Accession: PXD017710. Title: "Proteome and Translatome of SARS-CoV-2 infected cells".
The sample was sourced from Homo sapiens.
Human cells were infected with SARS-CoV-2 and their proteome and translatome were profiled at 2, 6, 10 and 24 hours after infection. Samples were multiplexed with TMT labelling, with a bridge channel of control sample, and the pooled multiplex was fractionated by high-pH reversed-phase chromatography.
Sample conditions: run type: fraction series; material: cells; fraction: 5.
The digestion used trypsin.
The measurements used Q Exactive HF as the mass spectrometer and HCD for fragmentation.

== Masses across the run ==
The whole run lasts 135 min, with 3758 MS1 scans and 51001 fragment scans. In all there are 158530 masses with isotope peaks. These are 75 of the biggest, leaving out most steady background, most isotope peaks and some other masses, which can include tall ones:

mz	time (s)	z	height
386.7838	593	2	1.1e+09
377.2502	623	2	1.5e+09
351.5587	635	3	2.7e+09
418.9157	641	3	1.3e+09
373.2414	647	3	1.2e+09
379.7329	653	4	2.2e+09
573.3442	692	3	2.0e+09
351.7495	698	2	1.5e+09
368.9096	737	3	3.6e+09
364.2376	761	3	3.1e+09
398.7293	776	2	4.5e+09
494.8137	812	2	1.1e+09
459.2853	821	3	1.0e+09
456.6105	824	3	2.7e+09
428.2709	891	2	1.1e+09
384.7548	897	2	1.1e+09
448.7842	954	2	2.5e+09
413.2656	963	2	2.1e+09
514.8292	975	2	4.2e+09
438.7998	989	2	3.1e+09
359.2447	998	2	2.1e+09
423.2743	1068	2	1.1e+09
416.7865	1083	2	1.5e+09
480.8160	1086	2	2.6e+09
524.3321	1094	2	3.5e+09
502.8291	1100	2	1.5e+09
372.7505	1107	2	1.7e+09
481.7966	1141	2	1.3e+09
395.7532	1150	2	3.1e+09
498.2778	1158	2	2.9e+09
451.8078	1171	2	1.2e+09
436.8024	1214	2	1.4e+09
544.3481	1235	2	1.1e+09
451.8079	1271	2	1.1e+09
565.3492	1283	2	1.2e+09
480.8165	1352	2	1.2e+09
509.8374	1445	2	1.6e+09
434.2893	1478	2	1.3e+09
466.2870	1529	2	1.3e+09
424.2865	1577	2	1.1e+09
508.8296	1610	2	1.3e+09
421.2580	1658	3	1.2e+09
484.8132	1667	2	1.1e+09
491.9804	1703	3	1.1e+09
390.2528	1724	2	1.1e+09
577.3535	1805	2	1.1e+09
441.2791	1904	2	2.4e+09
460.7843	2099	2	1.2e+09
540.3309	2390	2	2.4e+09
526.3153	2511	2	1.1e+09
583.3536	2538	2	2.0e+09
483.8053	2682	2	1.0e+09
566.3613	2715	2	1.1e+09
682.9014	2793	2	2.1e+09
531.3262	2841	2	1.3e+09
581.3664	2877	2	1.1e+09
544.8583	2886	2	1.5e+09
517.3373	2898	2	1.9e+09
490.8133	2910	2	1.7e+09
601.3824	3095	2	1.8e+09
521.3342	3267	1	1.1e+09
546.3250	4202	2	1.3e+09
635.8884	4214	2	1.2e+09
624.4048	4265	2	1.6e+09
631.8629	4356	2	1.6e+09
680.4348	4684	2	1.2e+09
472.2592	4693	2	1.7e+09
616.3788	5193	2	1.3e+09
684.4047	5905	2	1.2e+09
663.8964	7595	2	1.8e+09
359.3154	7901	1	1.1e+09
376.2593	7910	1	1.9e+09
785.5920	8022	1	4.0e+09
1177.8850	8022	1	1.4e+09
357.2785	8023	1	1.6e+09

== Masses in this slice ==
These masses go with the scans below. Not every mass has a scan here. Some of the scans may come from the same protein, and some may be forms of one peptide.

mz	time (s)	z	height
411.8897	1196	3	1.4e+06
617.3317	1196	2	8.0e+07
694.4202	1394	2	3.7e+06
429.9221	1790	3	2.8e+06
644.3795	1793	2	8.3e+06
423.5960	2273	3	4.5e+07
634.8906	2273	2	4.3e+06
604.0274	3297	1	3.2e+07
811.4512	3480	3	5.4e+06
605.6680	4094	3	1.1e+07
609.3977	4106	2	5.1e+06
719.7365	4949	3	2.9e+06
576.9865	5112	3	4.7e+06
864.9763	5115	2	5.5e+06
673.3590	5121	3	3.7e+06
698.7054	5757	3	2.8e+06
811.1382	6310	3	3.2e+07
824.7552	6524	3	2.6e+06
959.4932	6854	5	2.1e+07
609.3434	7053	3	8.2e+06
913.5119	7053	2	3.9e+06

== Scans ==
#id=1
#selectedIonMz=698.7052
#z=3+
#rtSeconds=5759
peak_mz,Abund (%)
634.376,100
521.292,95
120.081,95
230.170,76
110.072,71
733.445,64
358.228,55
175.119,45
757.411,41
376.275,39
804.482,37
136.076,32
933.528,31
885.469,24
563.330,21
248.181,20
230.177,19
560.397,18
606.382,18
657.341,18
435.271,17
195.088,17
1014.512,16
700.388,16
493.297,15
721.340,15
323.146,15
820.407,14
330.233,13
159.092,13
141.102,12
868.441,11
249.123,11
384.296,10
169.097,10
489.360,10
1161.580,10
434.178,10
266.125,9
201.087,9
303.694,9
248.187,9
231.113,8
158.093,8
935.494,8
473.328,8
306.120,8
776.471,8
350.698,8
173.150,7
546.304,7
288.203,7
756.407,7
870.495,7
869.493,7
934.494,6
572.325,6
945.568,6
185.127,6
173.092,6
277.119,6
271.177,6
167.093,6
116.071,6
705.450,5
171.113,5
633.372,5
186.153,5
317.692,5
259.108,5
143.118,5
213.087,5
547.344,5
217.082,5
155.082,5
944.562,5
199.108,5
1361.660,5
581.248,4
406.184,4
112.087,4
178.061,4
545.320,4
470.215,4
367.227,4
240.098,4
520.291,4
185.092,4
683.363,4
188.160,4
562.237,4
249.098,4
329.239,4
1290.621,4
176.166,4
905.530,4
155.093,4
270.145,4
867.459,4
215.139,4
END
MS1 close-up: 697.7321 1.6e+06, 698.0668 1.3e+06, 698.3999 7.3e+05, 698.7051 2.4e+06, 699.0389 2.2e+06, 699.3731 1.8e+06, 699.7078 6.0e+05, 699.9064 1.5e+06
Candidate: (tmt)-QYIVAEFEQGHQFLR
Posterior probability: 99%
Alternative assignments: none in contention
Peak annotations: 110.072 is immonium H, 112.087 is immonium R-NH3, 120.081 is immonium F, 136.076 is immonium Y, 143.118 is int VA-CO, 158.093 is y1-NH3, 167.093 is int GH-CO, 171.113 is int VA, 173.092 is int AE-CO, 175.119 is y1, 195.088 is int GH, 201.087 is int AE, 230.170 is tag ion, 249.123 is int EF-CO, 259.108 is int EF-H2O, 266.125 is int HQ, 271.177 is y2-NH3, 277.119 is int EF, 288.203 is y2, 323.146 is int QGH, 330.233 is a1, 350.698 is y5++, 358.228 is b1, 435.271 is y3, 470.215 is int GHQF, 493.297 is a2, 521.292 is b2, 545.320 is y4-H2O, 546.304 is y4-NH3, 563.330 is y4, 606.382 is a3, 634.376 is b3, 683.363 is y5-NH3, 700.388 is y5, 705.450 is a4, 733.445 is b4, 757.411 is y6, 804.482 is b5, 868.441 is y7-NH3, 885.469 is y7, 905.530 is a6, 933.528 is b6, 1014.512 is y8, 1161.580 is y9, 1290.621 is y10, 1361.660 is y11

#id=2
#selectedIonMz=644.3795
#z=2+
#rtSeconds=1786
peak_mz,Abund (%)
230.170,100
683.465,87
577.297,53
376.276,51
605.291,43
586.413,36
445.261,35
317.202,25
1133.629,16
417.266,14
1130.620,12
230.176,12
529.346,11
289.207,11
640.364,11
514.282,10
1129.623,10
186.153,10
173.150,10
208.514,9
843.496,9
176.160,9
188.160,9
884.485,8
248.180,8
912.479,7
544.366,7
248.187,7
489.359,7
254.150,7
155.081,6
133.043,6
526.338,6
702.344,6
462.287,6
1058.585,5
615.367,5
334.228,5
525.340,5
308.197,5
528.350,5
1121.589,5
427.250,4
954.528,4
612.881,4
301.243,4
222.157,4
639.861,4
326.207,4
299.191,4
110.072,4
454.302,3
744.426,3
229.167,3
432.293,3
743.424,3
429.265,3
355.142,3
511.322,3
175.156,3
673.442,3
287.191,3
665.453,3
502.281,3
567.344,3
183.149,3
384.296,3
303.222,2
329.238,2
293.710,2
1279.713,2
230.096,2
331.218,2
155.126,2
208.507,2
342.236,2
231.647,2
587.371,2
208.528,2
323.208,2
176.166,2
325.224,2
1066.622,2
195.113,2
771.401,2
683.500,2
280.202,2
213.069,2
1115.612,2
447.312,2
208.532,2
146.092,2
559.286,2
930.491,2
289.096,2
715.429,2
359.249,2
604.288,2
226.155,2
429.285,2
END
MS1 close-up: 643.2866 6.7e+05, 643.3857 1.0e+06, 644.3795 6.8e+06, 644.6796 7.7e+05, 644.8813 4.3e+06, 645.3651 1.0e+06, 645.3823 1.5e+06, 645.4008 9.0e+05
Candidate: (tmt)-SQC(cam)PPIK(tmt)
Posterior probability: 99%
Alternative assignments: none in contention
Peak annotations: 133.043 is immonium C(cam), 195.113 is int PP, 230.170 is tag ion, 289.096 is int QC(cam), 289.207 is a1, 308.197 is int PPI, 317.202 is b1, 342.236 is y4++, 355.142 is int C(cam)PP, 359.249 is y1-NH3, 376.276 is y1, 417.266 is a2, 427.250 is b2-H2O, 445.261 is b2, 489.359 is y2, 577.297 is a3, 586.413 is y3, 605.291 is b3, 665.453 is y4-H2O, 683.465 is y4, 702.344 is b4, 843.496 is y5, 884.485 is a6, 912.479 is b6, 954.528 is y6-NH3

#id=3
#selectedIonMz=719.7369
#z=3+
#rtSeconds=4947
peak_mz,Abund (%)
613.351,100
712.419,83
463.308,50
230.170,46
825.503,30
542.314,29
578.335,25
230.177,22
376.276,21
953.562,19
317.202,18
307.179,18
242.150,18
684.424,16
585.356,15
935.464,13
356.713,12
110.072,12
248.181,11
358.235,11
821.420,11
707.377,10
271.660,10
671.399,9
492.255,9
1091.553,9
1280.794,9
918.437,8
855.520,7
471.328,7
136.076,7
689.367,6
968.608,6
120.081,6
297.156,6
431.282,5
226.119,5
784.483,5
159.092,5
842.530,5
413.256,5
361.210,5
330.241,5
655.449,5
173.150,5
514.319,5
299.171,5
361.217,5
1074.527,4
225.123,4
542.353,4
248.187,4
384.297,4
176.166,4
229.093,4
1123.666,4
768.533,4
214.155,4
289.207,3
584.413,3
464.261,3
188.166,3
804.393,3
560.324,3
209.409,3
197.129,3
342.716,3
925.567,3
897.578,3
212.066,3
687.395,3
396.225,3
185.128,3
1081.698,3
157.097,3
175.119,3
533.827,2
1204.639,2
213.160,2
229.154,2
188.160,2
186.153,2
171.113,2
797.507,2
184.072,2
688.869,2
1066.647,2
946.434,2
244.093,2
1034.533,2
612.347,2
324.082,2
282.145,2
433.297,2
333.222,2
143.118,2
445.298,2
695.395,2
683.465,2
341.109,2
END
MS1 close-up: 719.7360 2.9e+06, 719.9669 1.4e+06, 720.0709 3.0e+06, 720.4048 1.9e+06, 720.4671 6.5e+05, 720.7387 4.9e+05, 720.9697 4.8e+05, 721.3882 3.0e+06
Candidate: (tmt)-SPQAVLQLGVNNEDSK(tmt)
Posterior probability: 99%
Alternative assignments: none in contention
Peak annotations: 143.118 is int AV-CO, 157.097 is int GV, 171.113 is int AV, 213.160 is int VL, 214.155 is int LQ-CO, 226.119 is int PQ, 229.093 is int NN, 230.170 is tag ion, 242.150 is int LQ, 244.093 is int NE, 289.207 is a1, 297.156 is int PQA, 299.171 is int QAV, 317.202 is b1, 376.276 is y1, 396.225 is int PQAV, 445.298 is y2-H2O, 463.308 is y2, 514.319 is a3, 542.314 is b3, 560.324 is y3-H2O, 578.335 is y3, 585.356 is a4, 613.351 is b4, 684.424 is a5, 689.367 is y4-H2O, 695.395 is b5-NH3, 707.377 is y4, 712.419 is b5, 797.507 is a6, 804.393 is y5-NH3, 821.420 is y5, 825.503 is b6, 918.437 is y6-NH3, 925.567 is a7, 935.464 is y6, 953.562 is b7, 1034.533 is y7, 1066.647 is b8, 1074.527 is y8-NH3, 1091.553 is y8, 1123.666 is b9, 1204.639 is y9

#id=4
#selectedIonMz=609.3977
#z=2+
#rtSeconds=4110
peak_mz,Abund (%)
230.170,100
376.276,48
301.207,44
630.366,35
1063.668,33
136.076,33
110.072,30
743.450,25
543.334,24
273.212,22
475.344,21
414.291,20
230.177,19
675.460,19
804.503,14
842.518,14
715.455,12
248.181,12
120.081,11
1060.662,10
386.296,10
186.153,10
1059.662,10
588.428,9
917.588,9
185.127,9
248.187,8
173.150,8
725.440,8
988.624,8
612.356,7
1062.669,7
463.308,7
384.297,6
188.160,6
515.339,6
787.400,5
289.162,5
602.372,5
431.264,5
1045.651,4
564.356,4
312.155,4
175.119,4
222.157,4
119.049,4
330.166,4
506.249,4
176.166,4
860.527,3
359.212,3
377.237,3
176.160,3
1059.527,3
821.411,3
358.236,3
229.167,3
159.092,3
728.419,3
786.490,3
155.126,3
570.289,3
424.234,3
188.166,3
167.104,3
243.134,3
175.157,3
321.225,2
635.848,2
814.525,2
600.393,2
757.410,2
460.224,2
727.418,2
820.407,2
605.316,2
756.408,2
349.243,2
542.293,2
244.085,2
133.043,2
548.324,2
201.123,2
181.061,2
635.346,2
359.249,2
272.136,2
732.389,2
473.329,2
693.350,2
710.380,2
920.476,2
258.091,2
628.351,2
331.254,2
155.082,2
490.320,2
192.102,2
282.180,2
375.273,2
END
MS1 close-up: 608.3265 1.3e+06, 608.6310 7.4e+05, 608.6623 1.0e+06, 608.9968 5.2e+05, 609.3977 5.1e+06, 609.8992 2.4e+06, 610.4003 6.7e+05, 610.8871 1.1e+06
Candidate: (tmt)-AIESLVK(tmt)
Posterior probability: 99%
Alternative assignments: none in contention
Peak annotations: 201.123 is int SL, 230.170 is tag ion, 243.134 is int IE, 273.212 is a1, 301.207 is b1, 312.155 is int IES-H2O, 330.166 is int IES, 359.249 is y1-NH3, 376.276 is y1, 386.296 is a2, 414.291 is b2, 475.344 is y2, 515.339 is a3, 543.334 is b3, 588.428 is y3, 600.393 is p-H2O++, 602.372 is a4, 612.356 is b4-H2O, 630.366 is b4, 675.460 is y4, 715.455 is a5, 725.440 is b5-H2O, 743.450 is b5, 786.490 is y5-H2O, 804.503 is y5, 814.525 is a6, 842.518 is b6, 917.588 is y6
Looks chimeric with: (tmt)-EM(ox)VSQYLYTSK(tmt) (3+, m/z 608.33): 463.308 is y2, 506.249 is b2, 564.356 is y3, 605.316 is b3, 727.418 is y4, 820.407 is b5

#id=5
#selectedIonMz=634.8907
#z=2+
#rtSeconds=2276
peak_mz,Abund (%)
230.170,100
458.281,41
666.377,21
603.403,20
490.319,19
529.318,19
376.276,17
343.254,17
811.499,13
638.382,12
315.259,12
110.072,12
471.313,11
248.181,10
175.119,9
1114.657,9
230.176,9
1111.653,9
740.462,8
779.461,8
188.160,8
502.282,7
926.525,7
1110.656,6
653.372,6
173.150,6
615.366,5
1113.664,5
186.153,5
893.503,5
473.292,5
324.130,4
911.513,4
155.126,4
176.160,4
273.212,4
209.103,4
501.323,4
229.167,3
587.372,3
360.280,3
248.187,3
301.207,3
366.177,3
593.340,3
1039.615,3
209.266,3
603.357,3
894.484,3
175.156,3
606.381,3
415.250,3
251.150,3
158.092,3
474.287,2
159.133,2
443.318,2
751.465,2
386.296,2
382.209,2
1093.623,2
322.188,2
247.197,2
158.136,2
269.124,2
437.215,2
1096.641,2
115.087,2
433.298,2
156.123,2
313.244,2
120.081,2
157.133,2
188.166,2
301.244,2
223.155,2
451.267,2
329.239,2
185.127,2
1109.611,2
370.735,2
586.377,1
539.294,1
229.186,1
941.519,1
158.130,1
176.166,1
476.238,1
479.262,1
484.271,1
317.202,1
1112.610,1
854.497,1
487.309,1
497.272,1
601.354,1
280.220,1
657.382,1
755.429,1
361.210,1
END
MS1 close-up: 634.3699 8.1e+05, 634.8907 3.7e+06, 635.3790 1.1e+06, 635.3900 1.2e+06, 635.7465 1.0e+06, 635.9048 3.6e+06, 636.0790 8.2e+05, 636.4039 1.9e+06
Candidate: (tmt)-IDAHLNK(tmt)
Posterior probability: 99%
Alternative assignments: none in contention
Peak annotations: 110.072 is immonium H, 230.170 is tag ion, 315.259 is a1, 322.188 is int AHL, 324.130 is int DAH, 343.254 is b1, 370.735 is y4++, 376.276 is y1, 437.215 is int DAHL, 458.281 is b2, 473.292 is y2-NH3, 490.319 is y2, 501.323 is a3, 529.318 is b3, 586.377 is y3-NH3, 603.403 is y3, 638.382 is a4, 666.377 is b4, 740.462 is y4, 751.465 is a5, 779.461 is b5, 811.499 is y5, 893.503 is b6, 926.525 is y6

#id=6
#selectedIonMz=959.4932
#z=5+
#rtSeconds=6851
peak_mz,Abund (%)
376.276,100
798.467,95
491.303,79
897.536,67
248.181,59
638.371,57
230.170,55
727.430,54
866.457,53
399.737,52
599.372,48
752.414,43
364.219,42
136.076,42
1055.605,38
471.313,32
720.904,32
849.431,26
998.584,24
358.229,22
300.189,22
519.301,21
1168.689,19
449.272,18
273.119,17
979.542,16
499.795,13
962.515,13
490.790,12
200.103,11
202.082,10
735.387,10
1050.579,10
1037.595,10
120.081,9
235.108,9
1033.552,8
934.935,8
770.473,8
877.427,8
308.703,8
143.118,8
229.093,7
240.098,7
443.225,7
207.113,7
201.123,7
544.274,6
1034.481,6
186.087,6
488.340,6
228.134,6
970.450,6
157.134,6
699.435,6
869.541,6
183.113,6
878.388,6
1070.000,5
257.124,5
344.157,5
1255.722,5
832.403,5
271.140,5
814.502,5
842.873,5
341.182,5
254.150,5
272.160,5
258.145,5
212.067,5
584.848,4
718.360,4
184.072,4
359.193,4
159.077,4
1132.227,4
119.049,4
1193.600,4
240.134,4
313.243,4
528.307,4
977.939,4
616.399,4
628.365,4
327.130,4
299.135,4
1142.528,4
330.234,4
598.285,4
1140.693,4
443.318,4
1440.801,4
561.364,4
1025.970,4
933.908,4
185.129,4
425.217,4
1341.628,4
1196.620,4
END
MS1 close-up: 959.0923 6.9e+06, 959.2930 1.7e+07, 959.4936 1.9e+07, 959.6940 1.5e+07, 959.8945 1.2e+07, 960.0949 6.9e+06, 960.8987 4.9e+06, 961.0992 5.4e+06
Candidate: no reliable match

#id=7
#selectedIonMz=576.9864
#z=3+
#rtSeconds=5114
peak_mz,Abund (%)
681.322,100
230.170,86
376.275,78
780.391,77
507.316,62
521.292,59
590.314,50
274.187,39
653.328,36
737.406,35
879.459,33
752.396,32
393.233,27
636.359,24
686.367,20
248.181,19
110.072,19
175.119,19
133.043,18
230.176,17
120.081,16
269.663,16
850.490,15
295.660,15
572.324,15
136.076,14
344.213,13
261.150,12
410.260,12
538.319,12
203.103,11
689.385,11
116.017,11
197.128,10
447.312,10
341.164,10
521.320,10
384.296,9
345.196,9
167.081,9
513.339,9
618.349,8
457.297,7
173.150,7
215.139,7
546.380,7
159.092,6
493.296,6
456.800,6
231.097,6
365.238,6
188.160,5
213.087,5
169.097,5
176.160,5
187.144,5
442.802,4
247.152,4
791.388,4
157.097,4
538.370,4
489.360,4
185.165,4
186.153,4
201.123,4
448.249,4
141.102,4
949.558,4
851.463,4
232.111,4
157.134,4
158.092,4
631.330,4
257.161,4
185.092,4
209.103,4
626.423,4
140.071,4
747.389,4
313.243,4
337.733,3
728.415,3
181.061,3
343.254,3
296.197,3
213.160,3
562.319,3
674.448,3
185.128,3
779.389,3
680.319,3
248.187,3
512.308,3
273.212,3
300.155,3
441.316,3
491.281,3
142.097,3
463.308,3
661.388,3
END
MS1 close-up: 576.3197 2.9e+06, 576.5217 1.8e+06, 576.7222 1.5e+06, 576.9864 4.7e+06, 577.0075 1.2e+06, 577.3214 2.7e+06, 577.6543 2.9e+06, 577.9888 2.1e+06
Candidate: (tmt)-YQC(cam)VVLTEMK(tmt)
Posterior probability: 99%
Alternative assignments: none in contention
Peak annotations: 133.043 is immonium C(cam), 136.076 is immonium Y, 185.165 is int VL-CO, 187.144 is int LT-CO, 197.128 is int LT-H2O, 203.103 is int TE-CO, 213.087 is int TE-H2O, 213.160 is int VL, 215.139 is int LT, 230.170 is tag ion, 231.097 is int TE, 365.238 is a1, 376.275 is y1, 393.233 is b1, 493.296 is a2, 507.316 is y2, 521.292 is b2, 618.349 is y3-H2O, 636.359 is y3, 653.328 is a3, 681.322 is b3, 737.406 is y4, 752.396 is a4, 780.391 is b4, 850.490 is y5, 851.463 is a5, 879.459 is b5, 949.558 is y6

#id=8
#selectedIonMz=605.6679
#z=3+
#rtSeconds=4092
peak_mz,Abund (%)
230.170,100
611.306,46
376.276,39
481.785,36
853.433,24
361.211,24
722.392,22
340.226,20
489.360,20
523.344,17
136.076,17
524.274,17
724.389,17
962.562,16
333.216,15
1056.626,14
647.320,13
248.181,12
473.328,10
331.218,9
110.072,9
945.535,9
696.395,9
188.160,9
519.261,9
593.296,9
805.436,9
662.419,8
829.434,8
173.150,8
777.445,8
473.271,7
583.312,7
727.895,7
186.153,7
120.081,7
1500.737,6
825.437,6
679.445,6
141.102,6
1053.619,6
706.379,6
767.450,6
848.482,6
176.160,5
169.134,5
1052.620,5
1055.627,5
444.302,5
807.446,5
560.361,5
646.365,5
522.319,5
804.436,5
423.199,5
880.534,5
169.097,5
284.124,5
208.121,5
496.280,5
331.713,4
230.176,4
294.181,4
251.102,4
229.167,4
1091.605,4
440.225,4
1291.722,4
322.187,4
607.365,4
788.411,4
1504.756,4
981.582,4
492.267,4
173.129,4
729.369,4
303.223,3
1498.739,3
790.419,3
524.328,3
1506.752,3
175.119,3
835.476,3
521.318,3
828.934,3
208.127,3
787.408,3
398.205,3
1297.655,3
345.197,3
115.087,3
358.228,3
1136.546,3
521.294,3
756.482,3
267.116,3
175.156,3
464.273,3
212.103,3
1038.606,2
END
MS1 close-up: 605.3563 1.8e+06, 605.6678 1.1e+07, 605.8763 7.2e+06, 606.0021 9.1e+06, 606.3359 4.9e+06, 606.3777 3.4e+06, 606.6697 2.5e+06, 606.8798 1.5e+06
Candidate: (tmt)-MYSIEPADRFK(tmt)
Posterior probability: 99%
Alternative assignments: none in contention
Peak annotations: 120.081 is immonium F, 136.076 is immonium Y, 141.102 is int PA-CO, 169.097 is int PA, 230.170 is tag ion, 251.102 is int YS, 284.124 is int PAD, 331.713 is y3-NH3++, 333.216 is a1, 340.226 is y3++, 361.211 is b1, 376.276 is y1, 440.225 is int PADR, 473.271 is y6-NH3++, 481.785 is y6++, 496.280 is a2, 523.344 is y2, 524.274 is b2, 583.312 is a3, 593.296 is b3-H2O, 611.306 is b3, 646.365 is y9++, 662.419 is y3-NH3, 679.445 is y3, 696.395 is a4, 706.379 is b4-H2O, 724.389 is b4, 727.895 is y10++, 777.445 is y4-NH3, 825.437 is a5, 848.482 is y5-NH3, 853.433 is b5, 945.535 is y6-NH3, 962.562 is y6, 1091.605 is y7, 1136.546 is b8, 1291.722 is y9

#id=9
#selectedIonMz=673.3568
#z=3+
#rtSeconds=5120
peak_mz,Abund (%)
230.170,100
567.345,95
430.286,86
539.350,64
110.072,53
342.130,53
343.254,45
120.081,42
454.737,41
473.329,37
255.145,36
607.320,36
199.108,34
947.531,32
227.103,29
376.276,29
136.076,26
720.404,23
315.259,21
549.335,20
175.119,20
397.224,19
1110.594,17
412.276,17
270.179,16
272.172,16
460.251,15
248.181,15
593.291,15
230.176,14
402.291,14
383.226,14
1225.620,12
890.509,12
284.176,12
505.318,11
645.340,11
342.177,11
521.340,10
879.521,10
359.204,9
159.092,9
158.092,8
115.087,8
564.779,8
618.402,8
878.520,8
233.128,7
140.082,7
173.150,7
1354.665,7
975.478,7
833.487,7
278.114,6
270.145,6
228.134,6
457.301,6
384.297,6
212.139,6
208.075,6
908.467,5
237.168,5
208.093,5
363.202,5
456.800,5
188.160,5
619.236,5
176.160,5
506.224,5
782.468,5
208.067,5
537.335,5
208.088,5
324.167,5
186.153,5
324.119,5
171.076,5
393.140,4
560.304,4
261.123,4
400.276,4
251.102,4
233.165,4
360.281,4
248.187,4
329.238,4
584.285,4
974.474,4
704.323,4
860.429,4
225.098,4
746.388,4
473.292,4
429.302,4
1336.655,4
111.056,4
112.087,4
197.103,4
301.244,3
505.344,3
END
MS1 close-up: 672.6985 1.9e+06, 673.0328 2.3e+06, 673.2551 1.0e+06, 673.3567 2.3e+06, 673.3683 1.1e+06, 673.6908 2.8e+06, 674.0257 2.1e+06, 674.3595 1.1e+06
Candidate: (tmt)-LSHPEDYGGLIFTSPR
Posterior probability: 99%
Alternative assignments: none in contention
Peak annotations: 110.072 is immonium H, 112.087 is immonium R-NH3, 120.081 is immonium F, 136.076 is immonium Y, 158.092 is y1-NH3, 175.119 is y1, 197.103 is int SH-CO, 199.108 is int PE-CO, 225.098 is int SH, 227.103 is int PE, 228.134 is int GGL, 230.170 is tag ion, 255.145 is y2-NH3, 272.172 is y2, 278.114 is int YGG, 284.176 is b3++, 315.259 is a1, 324.119 is int PED-H2O, 342.130 is int PED, 342.177 is y3-NH3, 343.254 is b1, 359.204 is y3, 393.140 is int DYGG, 397.224 is b5++, 402.291 is a2, 412.276 is b2-H2O, 430.286 is b2, 454.737 is b6++, 460.251 is y4, 539.350 is a3, 549.335 is b3-H2O, 564.779 is b8++, 567.345 is b3, 584.285 is b9-H2O++, 593.291 is b9++, 607.320 is y5, 619.236 is int PEDYGG, 720.404 is y6, 833.487 is y7, 890.509 is y8, 908.467 is b6, 947.531 is y9, 1110.594 is y10, 1225.620 is y11, 1336.655 is y12-H2O, 1354.665 is y12

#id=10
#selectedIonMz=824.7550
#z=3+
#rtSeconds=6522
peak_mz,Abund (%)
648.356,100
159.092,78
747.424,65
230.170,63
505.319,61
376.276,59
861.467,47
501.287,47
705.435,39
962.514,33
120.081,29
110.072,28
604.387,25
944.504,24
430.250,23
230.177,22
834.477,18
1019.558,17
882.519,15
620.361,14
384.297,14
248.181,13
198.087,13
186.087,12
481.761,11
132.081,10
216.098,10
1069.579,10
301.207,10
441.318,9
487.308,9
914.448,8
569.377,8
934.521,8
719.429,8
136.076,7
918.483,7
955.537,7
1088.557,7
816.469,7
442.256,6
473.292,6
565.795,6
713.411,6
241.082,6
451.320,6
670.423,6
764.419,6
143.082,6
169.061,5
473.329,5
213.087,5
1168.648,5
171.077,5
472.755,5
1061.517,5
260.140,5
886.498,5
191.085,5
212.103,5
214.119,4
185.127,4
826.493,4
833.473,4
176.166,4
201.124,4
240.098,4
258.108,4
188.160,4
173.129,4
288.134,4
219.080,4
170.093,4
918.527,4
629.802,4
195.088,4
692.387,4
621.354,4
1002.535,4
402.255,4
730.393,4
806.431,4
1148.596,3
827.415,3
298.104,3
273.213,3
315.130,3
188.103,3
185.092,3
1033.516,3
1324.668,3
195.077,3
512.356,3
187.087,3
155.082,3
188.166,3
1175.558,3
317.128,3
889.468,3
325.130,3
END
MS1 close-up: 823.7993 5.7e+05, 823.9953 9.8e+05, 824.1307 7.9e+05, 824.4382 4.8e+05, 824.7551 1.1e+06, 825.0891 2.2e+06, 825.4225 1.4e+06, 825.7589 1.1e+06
Candidate: (tmt)-AEAFVNTWSSMGQETVEK(tmt)
Posterior probability: 99%
Alternative assignments: none in contention
Peak annotations: 120.081 is immonium F, 159.092 is immonium W, 173.129 is int TV-CO, 186.087 is int GQ, 188.103 is int NT-CO, 191.085 is int SM-CO, 198.087 is int NT-H2O, 201.124 is int TV, 214.119 is int VN, 216.098 is int NT, 219.080 is int SM, 230.170 is tag ion, 240.098 is int QE-H2O, 258.108 is int QE, 260.140 is int TW-CO, 273.213 is a1, 288.134 is int TW, 301.207 is b1, 315.130 is int GQE, 317.128 is int MGQ, 376.276 is y1, 402.255 is a2, 430.250 is b2, 473.292 is a3, 487.308 is y2-H2O, 501.287 is b3, 505.319 is y2, 604.387 is y3, 620.361 is a4, 648.356 is b4, 705.435 is y4, 719.429 is a5, 747.424 is b5, 816.469 is y5-H2O, 833.473 is a6, 834.477 is y5, 861.467 is b6, 934.521 is a7, 944.504 is b7-H2O, 962.514 is b7, 1002.535 is y7-NH3, 1019.558 is y7, 1148.596 is b8, 1324.668 is y10

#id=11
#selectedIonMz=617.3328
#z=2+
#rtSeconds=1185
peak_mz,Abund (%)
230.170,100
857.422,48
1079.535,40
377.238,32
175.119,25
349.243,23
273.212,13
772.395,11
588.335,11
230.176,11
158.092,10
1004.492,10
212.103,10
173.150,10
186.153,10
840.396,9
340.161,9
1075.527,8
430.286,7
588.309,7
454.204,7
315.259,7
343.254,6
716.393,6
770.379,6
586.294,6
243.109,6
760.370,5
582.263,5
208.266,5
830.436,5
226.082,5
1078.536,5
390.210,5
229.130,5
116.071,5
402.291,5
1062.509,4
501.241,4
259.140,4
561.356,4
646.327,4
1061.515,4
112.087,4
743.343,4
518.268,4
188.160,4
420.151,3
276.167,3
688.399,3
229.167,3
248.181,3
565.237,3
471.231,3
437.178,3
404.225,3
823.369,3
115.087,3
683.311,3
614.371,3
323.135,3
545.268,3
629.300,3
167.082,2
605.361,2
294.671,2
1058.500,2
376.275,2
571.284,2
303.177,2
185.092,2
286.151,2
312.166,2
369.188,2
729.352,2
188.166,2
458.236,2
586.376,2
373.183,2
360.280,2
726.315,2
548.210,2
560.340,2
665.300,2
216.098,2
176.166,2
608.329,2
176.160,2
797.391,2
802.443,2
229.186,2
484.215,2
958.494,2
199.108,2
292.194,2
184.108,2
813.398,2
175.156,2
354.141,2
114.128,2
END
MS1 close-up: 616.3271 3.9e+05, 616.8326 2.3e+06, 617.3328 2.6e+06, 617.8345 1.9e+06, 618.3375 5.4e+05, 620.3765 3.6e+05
Candidate: (tmt)-FPNQNQTR
Posterior probability: 99%
Alternative assignments: none in contention
Peak annotations: 112.087 is immonium R-NH3, 158.092 is y1-NH3, 175.119 is y1, 230.170 is tag ion, 259.140 is y2-NH3, 276.167 is y2, 340.161 is int PNQ, 349.243 is a1, 377.238 is b1, 404.225 is y3, 454.204 is int PNQN, 501.241 is y4-NH3, 518.268 is y4, 560.340 is a3, 582.263 is int PNQNQ, 588.335 is b3, 608.329 is p-H2O++, 629.300 is y5-NH3, 646.327 is y5, 683.311 is int PNQNQT, 688.399 is a4, 716.393 is b4, 743.343 is y6-NH3, 760.370 is y6, 802.443 is a5, 830.436 is b5, 840.396 is y7-NH3, 857.422 is y7, 958.494 is b6

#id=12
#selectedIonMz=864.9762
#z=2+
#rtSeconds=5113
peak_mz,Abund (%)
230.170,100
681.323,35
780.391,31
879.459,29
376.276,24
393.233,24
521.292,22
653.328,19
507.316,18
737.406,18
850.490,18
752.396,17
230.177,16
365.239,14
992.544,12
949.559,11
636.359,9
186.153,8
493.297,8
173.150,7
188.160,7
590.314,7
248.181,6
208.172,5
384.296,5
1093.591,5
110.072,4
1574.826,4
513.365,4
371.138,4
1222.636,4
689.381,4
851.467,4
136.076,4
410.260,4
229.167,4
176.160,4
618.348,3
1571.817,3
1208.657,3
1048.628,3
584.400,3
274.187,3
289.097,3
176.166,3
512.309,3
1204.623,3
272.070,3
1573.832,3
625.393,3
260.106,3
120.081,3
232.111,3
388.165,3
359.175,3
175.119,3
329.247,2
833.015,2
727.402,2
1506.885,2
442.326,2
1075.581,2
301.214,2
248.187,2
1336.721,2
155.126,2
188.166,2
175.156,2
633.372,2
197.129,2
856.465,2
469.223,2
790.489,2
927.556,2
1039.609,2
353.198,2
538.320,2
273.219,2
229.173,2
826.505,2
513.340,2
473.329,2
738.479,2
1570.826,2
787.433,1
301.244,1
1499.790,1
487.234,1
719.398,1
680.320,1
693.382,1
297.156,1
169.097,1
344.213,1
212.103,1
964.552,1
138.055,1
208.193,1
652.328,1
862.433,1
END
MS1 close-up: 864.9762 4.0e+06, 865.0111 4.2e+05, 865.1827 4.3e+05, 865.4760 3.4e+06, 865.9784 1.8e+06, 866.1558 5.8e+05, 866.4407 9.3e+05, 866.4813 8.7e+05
The same neutral mass as scan 7, in a different charge state and at about the same time. Shared peaks include scan 7's b4, b5, y1, y2, y3, y4, y5 and y6.
Candidate: (tmt)-YQC(cam)VVLTEMK(tmt)
Posterior probability: 99%
Alternative assignments: none in contention
Peak annotations: 136.076 is immonium Y, 230.170 is tag ion, 232.111 is int C(cam)V-CO, 260.106 is int C(cam)V, 289.097 is int QC(cam), 359.175 is int C(cam)VV, 365.239 is a1, 376.276 is y1, 388.165 is int QC(cam)V, 393.233 is b1, 487.234 is int QC(cam)VV, 493.297 is a2, 507.316 is y2, 521.292 is b2, 618.348 is y3-H2O, 636.359 is y3, 653.328 is a3, 681.323 is b3, 719.398 is y4-H2O, 737.406 is y4, 752.396 is a4, 780.391 is b4, 850.490 is y5, 851.467 is a5, 856.465 is p-NH3++, 862.433 is b5-NH3, 879.459 is b5, 949.559 is y6, 964.552 is a6, 992.544 is b6, 1048.628 is y7, 1075.581 is b7-H2O, 1093.591 is b7, 1204.623 is b8-H2O, 1208.657 is y8, 1222.636 is b8, 1336.721 is y9

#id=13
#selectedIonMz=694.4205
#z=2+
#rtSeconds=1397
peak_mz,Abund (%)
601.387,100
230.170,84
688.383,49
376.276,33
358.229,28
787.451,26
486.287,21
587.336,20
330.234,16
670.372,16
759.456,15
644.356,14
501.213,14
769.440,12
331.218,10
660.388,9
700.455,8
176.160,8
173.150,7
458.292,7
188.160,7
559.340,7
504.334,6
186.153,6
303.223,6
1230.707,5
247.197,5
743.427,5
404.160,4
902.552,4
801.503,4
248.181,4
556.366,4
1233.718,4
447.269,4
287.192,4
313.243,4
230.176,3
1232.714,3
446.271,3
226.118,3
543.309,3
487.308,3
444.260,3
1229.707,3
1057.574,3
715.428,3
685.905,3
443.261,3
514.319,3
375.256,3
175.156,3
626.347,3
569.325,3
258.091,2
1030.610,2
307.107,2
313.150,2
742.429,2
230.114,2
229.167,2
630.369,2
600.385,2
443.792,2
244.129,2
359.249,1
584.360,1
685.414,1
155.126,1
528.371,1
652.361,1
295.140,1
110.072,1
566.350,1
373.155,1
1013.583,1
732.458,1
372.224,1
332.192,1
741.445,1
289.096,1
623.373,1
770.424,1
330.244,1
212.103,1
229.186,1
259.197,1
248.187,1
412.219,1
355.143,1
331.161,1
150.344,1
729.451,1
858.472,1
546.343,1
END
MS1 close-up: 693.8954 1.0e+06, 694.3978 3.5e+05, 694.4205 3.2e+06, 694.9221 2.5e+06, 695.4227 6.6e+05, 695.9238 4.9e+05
Candidate: (tmt)-QQTTVPQK(tmt)
Posterior probability: 90%
Alternative assignments: none in contention
Peak annotations: 212.103 is int QT-H2O, 226.118 is int PQ, 230.114 is int QT, 230.170 is tag ion, 313.150 is int QTT-H2O, 330.234 is a1, 331.161 is int QTT, 358.229 is b1, 359.249 is y1-NH3, 376.276 is y1, 458.292 is a2, 486.287 is b2, 487.308 is y2-NH3, 504.334 is y2, 559.340 is a3, 569.325 is b3-H2O, 584.360 is y3-NH3, 587.336 is b3, 601.387 is y3, 660.388 is a4, 670.372 is b4-H2O, 685.414 is p-H2O++, 685.905 is p-NH3++, 688.383 is b4, 700.455 is y4, 759.456 is a5, 769.440 is b5-H2O, 770.424 is b5-NH3, 787.451 is b5, 801.503 is y5, 902.552 is y6, 1013.583 is y7-NH3, 1030.610 is y7

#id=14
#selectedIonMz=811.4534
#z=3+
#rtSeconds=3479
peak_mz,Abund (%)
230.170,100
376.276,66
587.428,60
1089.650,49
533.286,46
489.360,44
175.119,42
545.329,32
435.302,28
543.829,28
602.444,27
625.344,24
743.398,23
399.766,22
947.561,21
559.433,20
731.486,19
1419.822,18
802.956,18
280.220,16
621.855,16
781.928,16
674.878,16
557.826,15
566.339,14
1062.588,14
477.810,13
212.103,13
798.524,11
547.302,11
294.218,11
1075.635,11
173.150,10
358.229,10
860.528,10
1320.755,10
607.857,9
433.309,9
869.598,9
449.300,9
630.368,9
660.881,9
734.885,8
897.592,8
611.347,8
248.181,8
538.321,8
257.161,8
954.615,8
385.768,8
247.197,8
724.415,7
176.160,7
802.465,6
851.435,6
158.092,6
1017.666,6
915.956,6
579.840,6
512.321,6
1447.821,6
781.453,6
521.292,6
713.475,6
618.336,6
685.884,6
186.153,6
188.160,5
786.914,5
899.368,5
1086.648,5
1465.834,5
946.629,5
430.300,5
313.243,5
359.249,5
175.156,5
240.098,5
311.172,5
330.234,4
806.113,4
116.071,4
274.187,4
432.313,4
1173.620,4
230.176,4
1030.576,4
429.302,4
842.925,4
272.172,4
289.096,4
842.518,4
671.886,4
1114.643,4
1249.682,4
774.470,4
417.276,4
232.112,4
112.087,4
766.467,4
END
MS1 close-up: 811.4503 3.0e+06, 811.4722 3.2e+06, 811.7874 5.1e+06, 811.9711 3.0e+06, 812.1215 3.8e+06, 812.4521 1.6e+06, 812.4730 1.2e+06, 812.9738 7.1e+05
Candidate: (tmt)-K(tmt)PNVGC(cam)QQDSEELLK(tmt)
Posterior probability: 99%
Alternative assignments: none in contention
Peak annotations: 230.170 is tag ion, 294.218 is b1++, 311.172 is int PNV, 359.249 is y1-NH3, 376.276 is y1, 399.766 is b3++, 449.300 is b4++, 477.810 is b5++, 489.360 is y2, 557.826 is b6++, 559.433 is a1, 587.428 is b1, 602.444 is y3, 621.855 is b7++, 685.884 is b8++, 713.475 is y4-H2O, 731.486 is y4, 734.885 is b9-NH3++, 743.398 is b9++, 786.914 is b10++, 798.524 is b3, 842.518 is y5-H2O, 842.925 is b11-NH3++, 851.435 is b11++, 860.528 is y5, 869.598 is a4, 897.592 is b4, 915.956 is b12++, 947.561 is y6, 954.615 is b5, 1062.588 is y7, 1086.648 is a6, 1114.643 is b6, 1173.620 is y8-NH3

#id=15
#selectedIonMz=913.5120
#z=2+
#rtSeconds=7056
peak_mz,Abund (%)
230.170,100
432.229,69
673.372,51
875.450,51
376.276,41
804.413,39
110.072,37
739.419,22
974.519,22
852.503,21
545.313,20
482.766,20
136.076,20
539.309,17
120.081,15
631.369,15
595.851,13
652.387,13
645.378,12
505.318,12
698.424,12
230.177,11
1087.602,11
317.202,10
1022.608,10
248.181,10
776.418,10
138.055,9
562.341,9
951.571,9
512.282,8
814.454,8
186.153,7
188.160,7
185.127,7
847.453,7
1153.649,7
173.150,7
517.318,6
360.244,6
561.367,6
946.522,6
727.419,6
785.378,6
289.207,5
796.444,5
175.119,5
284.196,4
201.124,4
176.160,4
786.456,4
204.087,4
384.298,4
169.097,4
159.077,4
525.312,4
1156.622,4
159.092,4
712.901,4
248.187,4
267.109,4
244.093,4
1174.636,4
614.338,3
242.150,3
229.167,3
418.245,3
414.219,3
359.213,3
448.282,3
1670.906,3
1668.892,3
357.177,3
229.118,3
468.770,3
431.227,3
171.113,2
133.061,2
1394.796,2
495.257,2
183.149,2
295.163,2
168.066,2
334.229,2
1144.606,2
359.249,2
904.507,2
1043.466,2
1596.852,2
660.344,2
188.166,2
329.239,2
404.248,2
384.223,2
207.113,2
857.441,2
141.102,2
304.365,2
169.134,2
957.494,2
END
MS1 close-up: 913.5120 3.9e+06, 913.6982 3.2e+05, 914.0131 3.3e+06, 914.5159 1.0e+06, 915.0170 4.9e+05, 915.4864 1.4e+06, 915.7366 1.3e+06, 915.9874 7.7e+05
Candidate: (tmt)-SDLQMAVLSFEK(tmt)
Posterior probability: 99%
Alternative assignments: none in contention
Peak annotations: 120.081 is immonium F, 171.113 is int AV, 201.124 is int LS, 229.118 is int DL, 230.170 is tag ion, 242.150 is int LQ, 284.196 is int AVL, 289.207 is a1, 317.202 is b1, 357.177 is int DLQ, 359.249 is y1-NH3, 376.276 is y1, 414.219 is b2-H2O, 432.229 is b2, 505.318 is y2, 517.318 is a3, 545.313 is b3, 645.378 is a4, 652.387 is y3, 673.372 is b4, 739.419 is y4, 776.418 is a5, 804.413 is b5, 847.453 is a6, 852.503 is y5, 857.441 is b6-H2O, 875.450 is b6, 904.507 is p-H2O++, 946.522 is a7, 951.571 is y6, 957.494 is b7-NH3, 974.519 is b7, 1022.608 is y7, 1087.602 is b8, 1153.649 is y8, 1156.622 is b9-H2O, 1174.636 is b9, 1394.796 is y10

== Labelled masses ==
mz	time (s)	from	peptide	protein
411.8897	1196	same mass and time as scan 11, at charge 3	(tmt)-FPNQNQTR	COX6B1
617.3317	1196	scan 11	(tmt)-FPNQNQTR	COX6B1
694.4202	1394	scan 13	(tmt)-QQTTVPQK(tmt)	-
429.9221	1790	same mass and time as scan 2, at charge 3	(tmt)-SQC(cam)PPIK(tmt)	UBA6
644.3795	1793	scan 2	(tmt)-SQC(cam)PPIK(tmt)	UBA6
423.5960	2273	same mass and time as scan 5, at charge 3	(tmt)-IDAHLNK(tmt)	UBA6
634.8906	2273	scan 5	(tmt)-IDAHLNK(tmt)	UBA6
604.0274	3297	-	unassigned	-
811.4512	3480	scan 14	(tmt)-K(tmt)PNVGC(cam)QQDSEELLK(tmt)	UBA6
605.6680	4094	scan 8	(tmt)-MYSIEPADRFK(tmt)	UBA6
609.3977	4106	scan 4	(tmt)-AIESLVK(tmt)	SMAD4 (or a close relative)
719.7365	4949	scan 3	(tmt)-SPQAVLQLGVNNEDSK(tmt)	COMMD10
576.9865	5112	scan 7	(tmt)-YQC(cam)VVLTEMK(tmt)	UBA6
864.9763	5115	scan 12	(tmt)-YQC(cam)VVLTEMK(tmt)	UBA6
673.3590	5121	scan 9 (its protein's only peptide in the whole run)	(tmt)-LSHPEDYGGLIFTSPR	Mgu (rests on one peptide)
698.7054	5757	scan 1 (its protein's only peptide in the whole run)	(tmt)-QYIVAEFEQGHQFLR	TRIM26 (rests on one peptide)
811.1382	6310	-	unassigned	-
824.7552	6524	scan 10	(tmt)-AEAFVNTWSSMGQETVEK(tmt)	COMMD10
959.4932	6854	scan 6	unassigned	-
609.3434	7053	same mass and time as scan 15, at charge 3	(tmt)-SDLQMAVLSFEK(tmt)	UBA6
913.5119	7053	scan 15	(tmt)-SDLQMAVLSFEK(tmt)	UBA6

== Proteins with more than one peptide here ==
- Scans 2, 5, 7, 8, 12, 14 and 15: 6 peptides of Ubiquitin-like modifier-activating enzyme 6 (UBA6, A0AVT1). These scans cover residues 154-163, 176-182, 342-356, 538-544, 840-851 and 872-882 of its 1052 residues.
- Scans 3 and 10: 2 peptides of COMM domain-containing protein 10 (COMMD10, Q9Y6G5). These scans cover residues 106-123 and 155-170 of its 202 residues.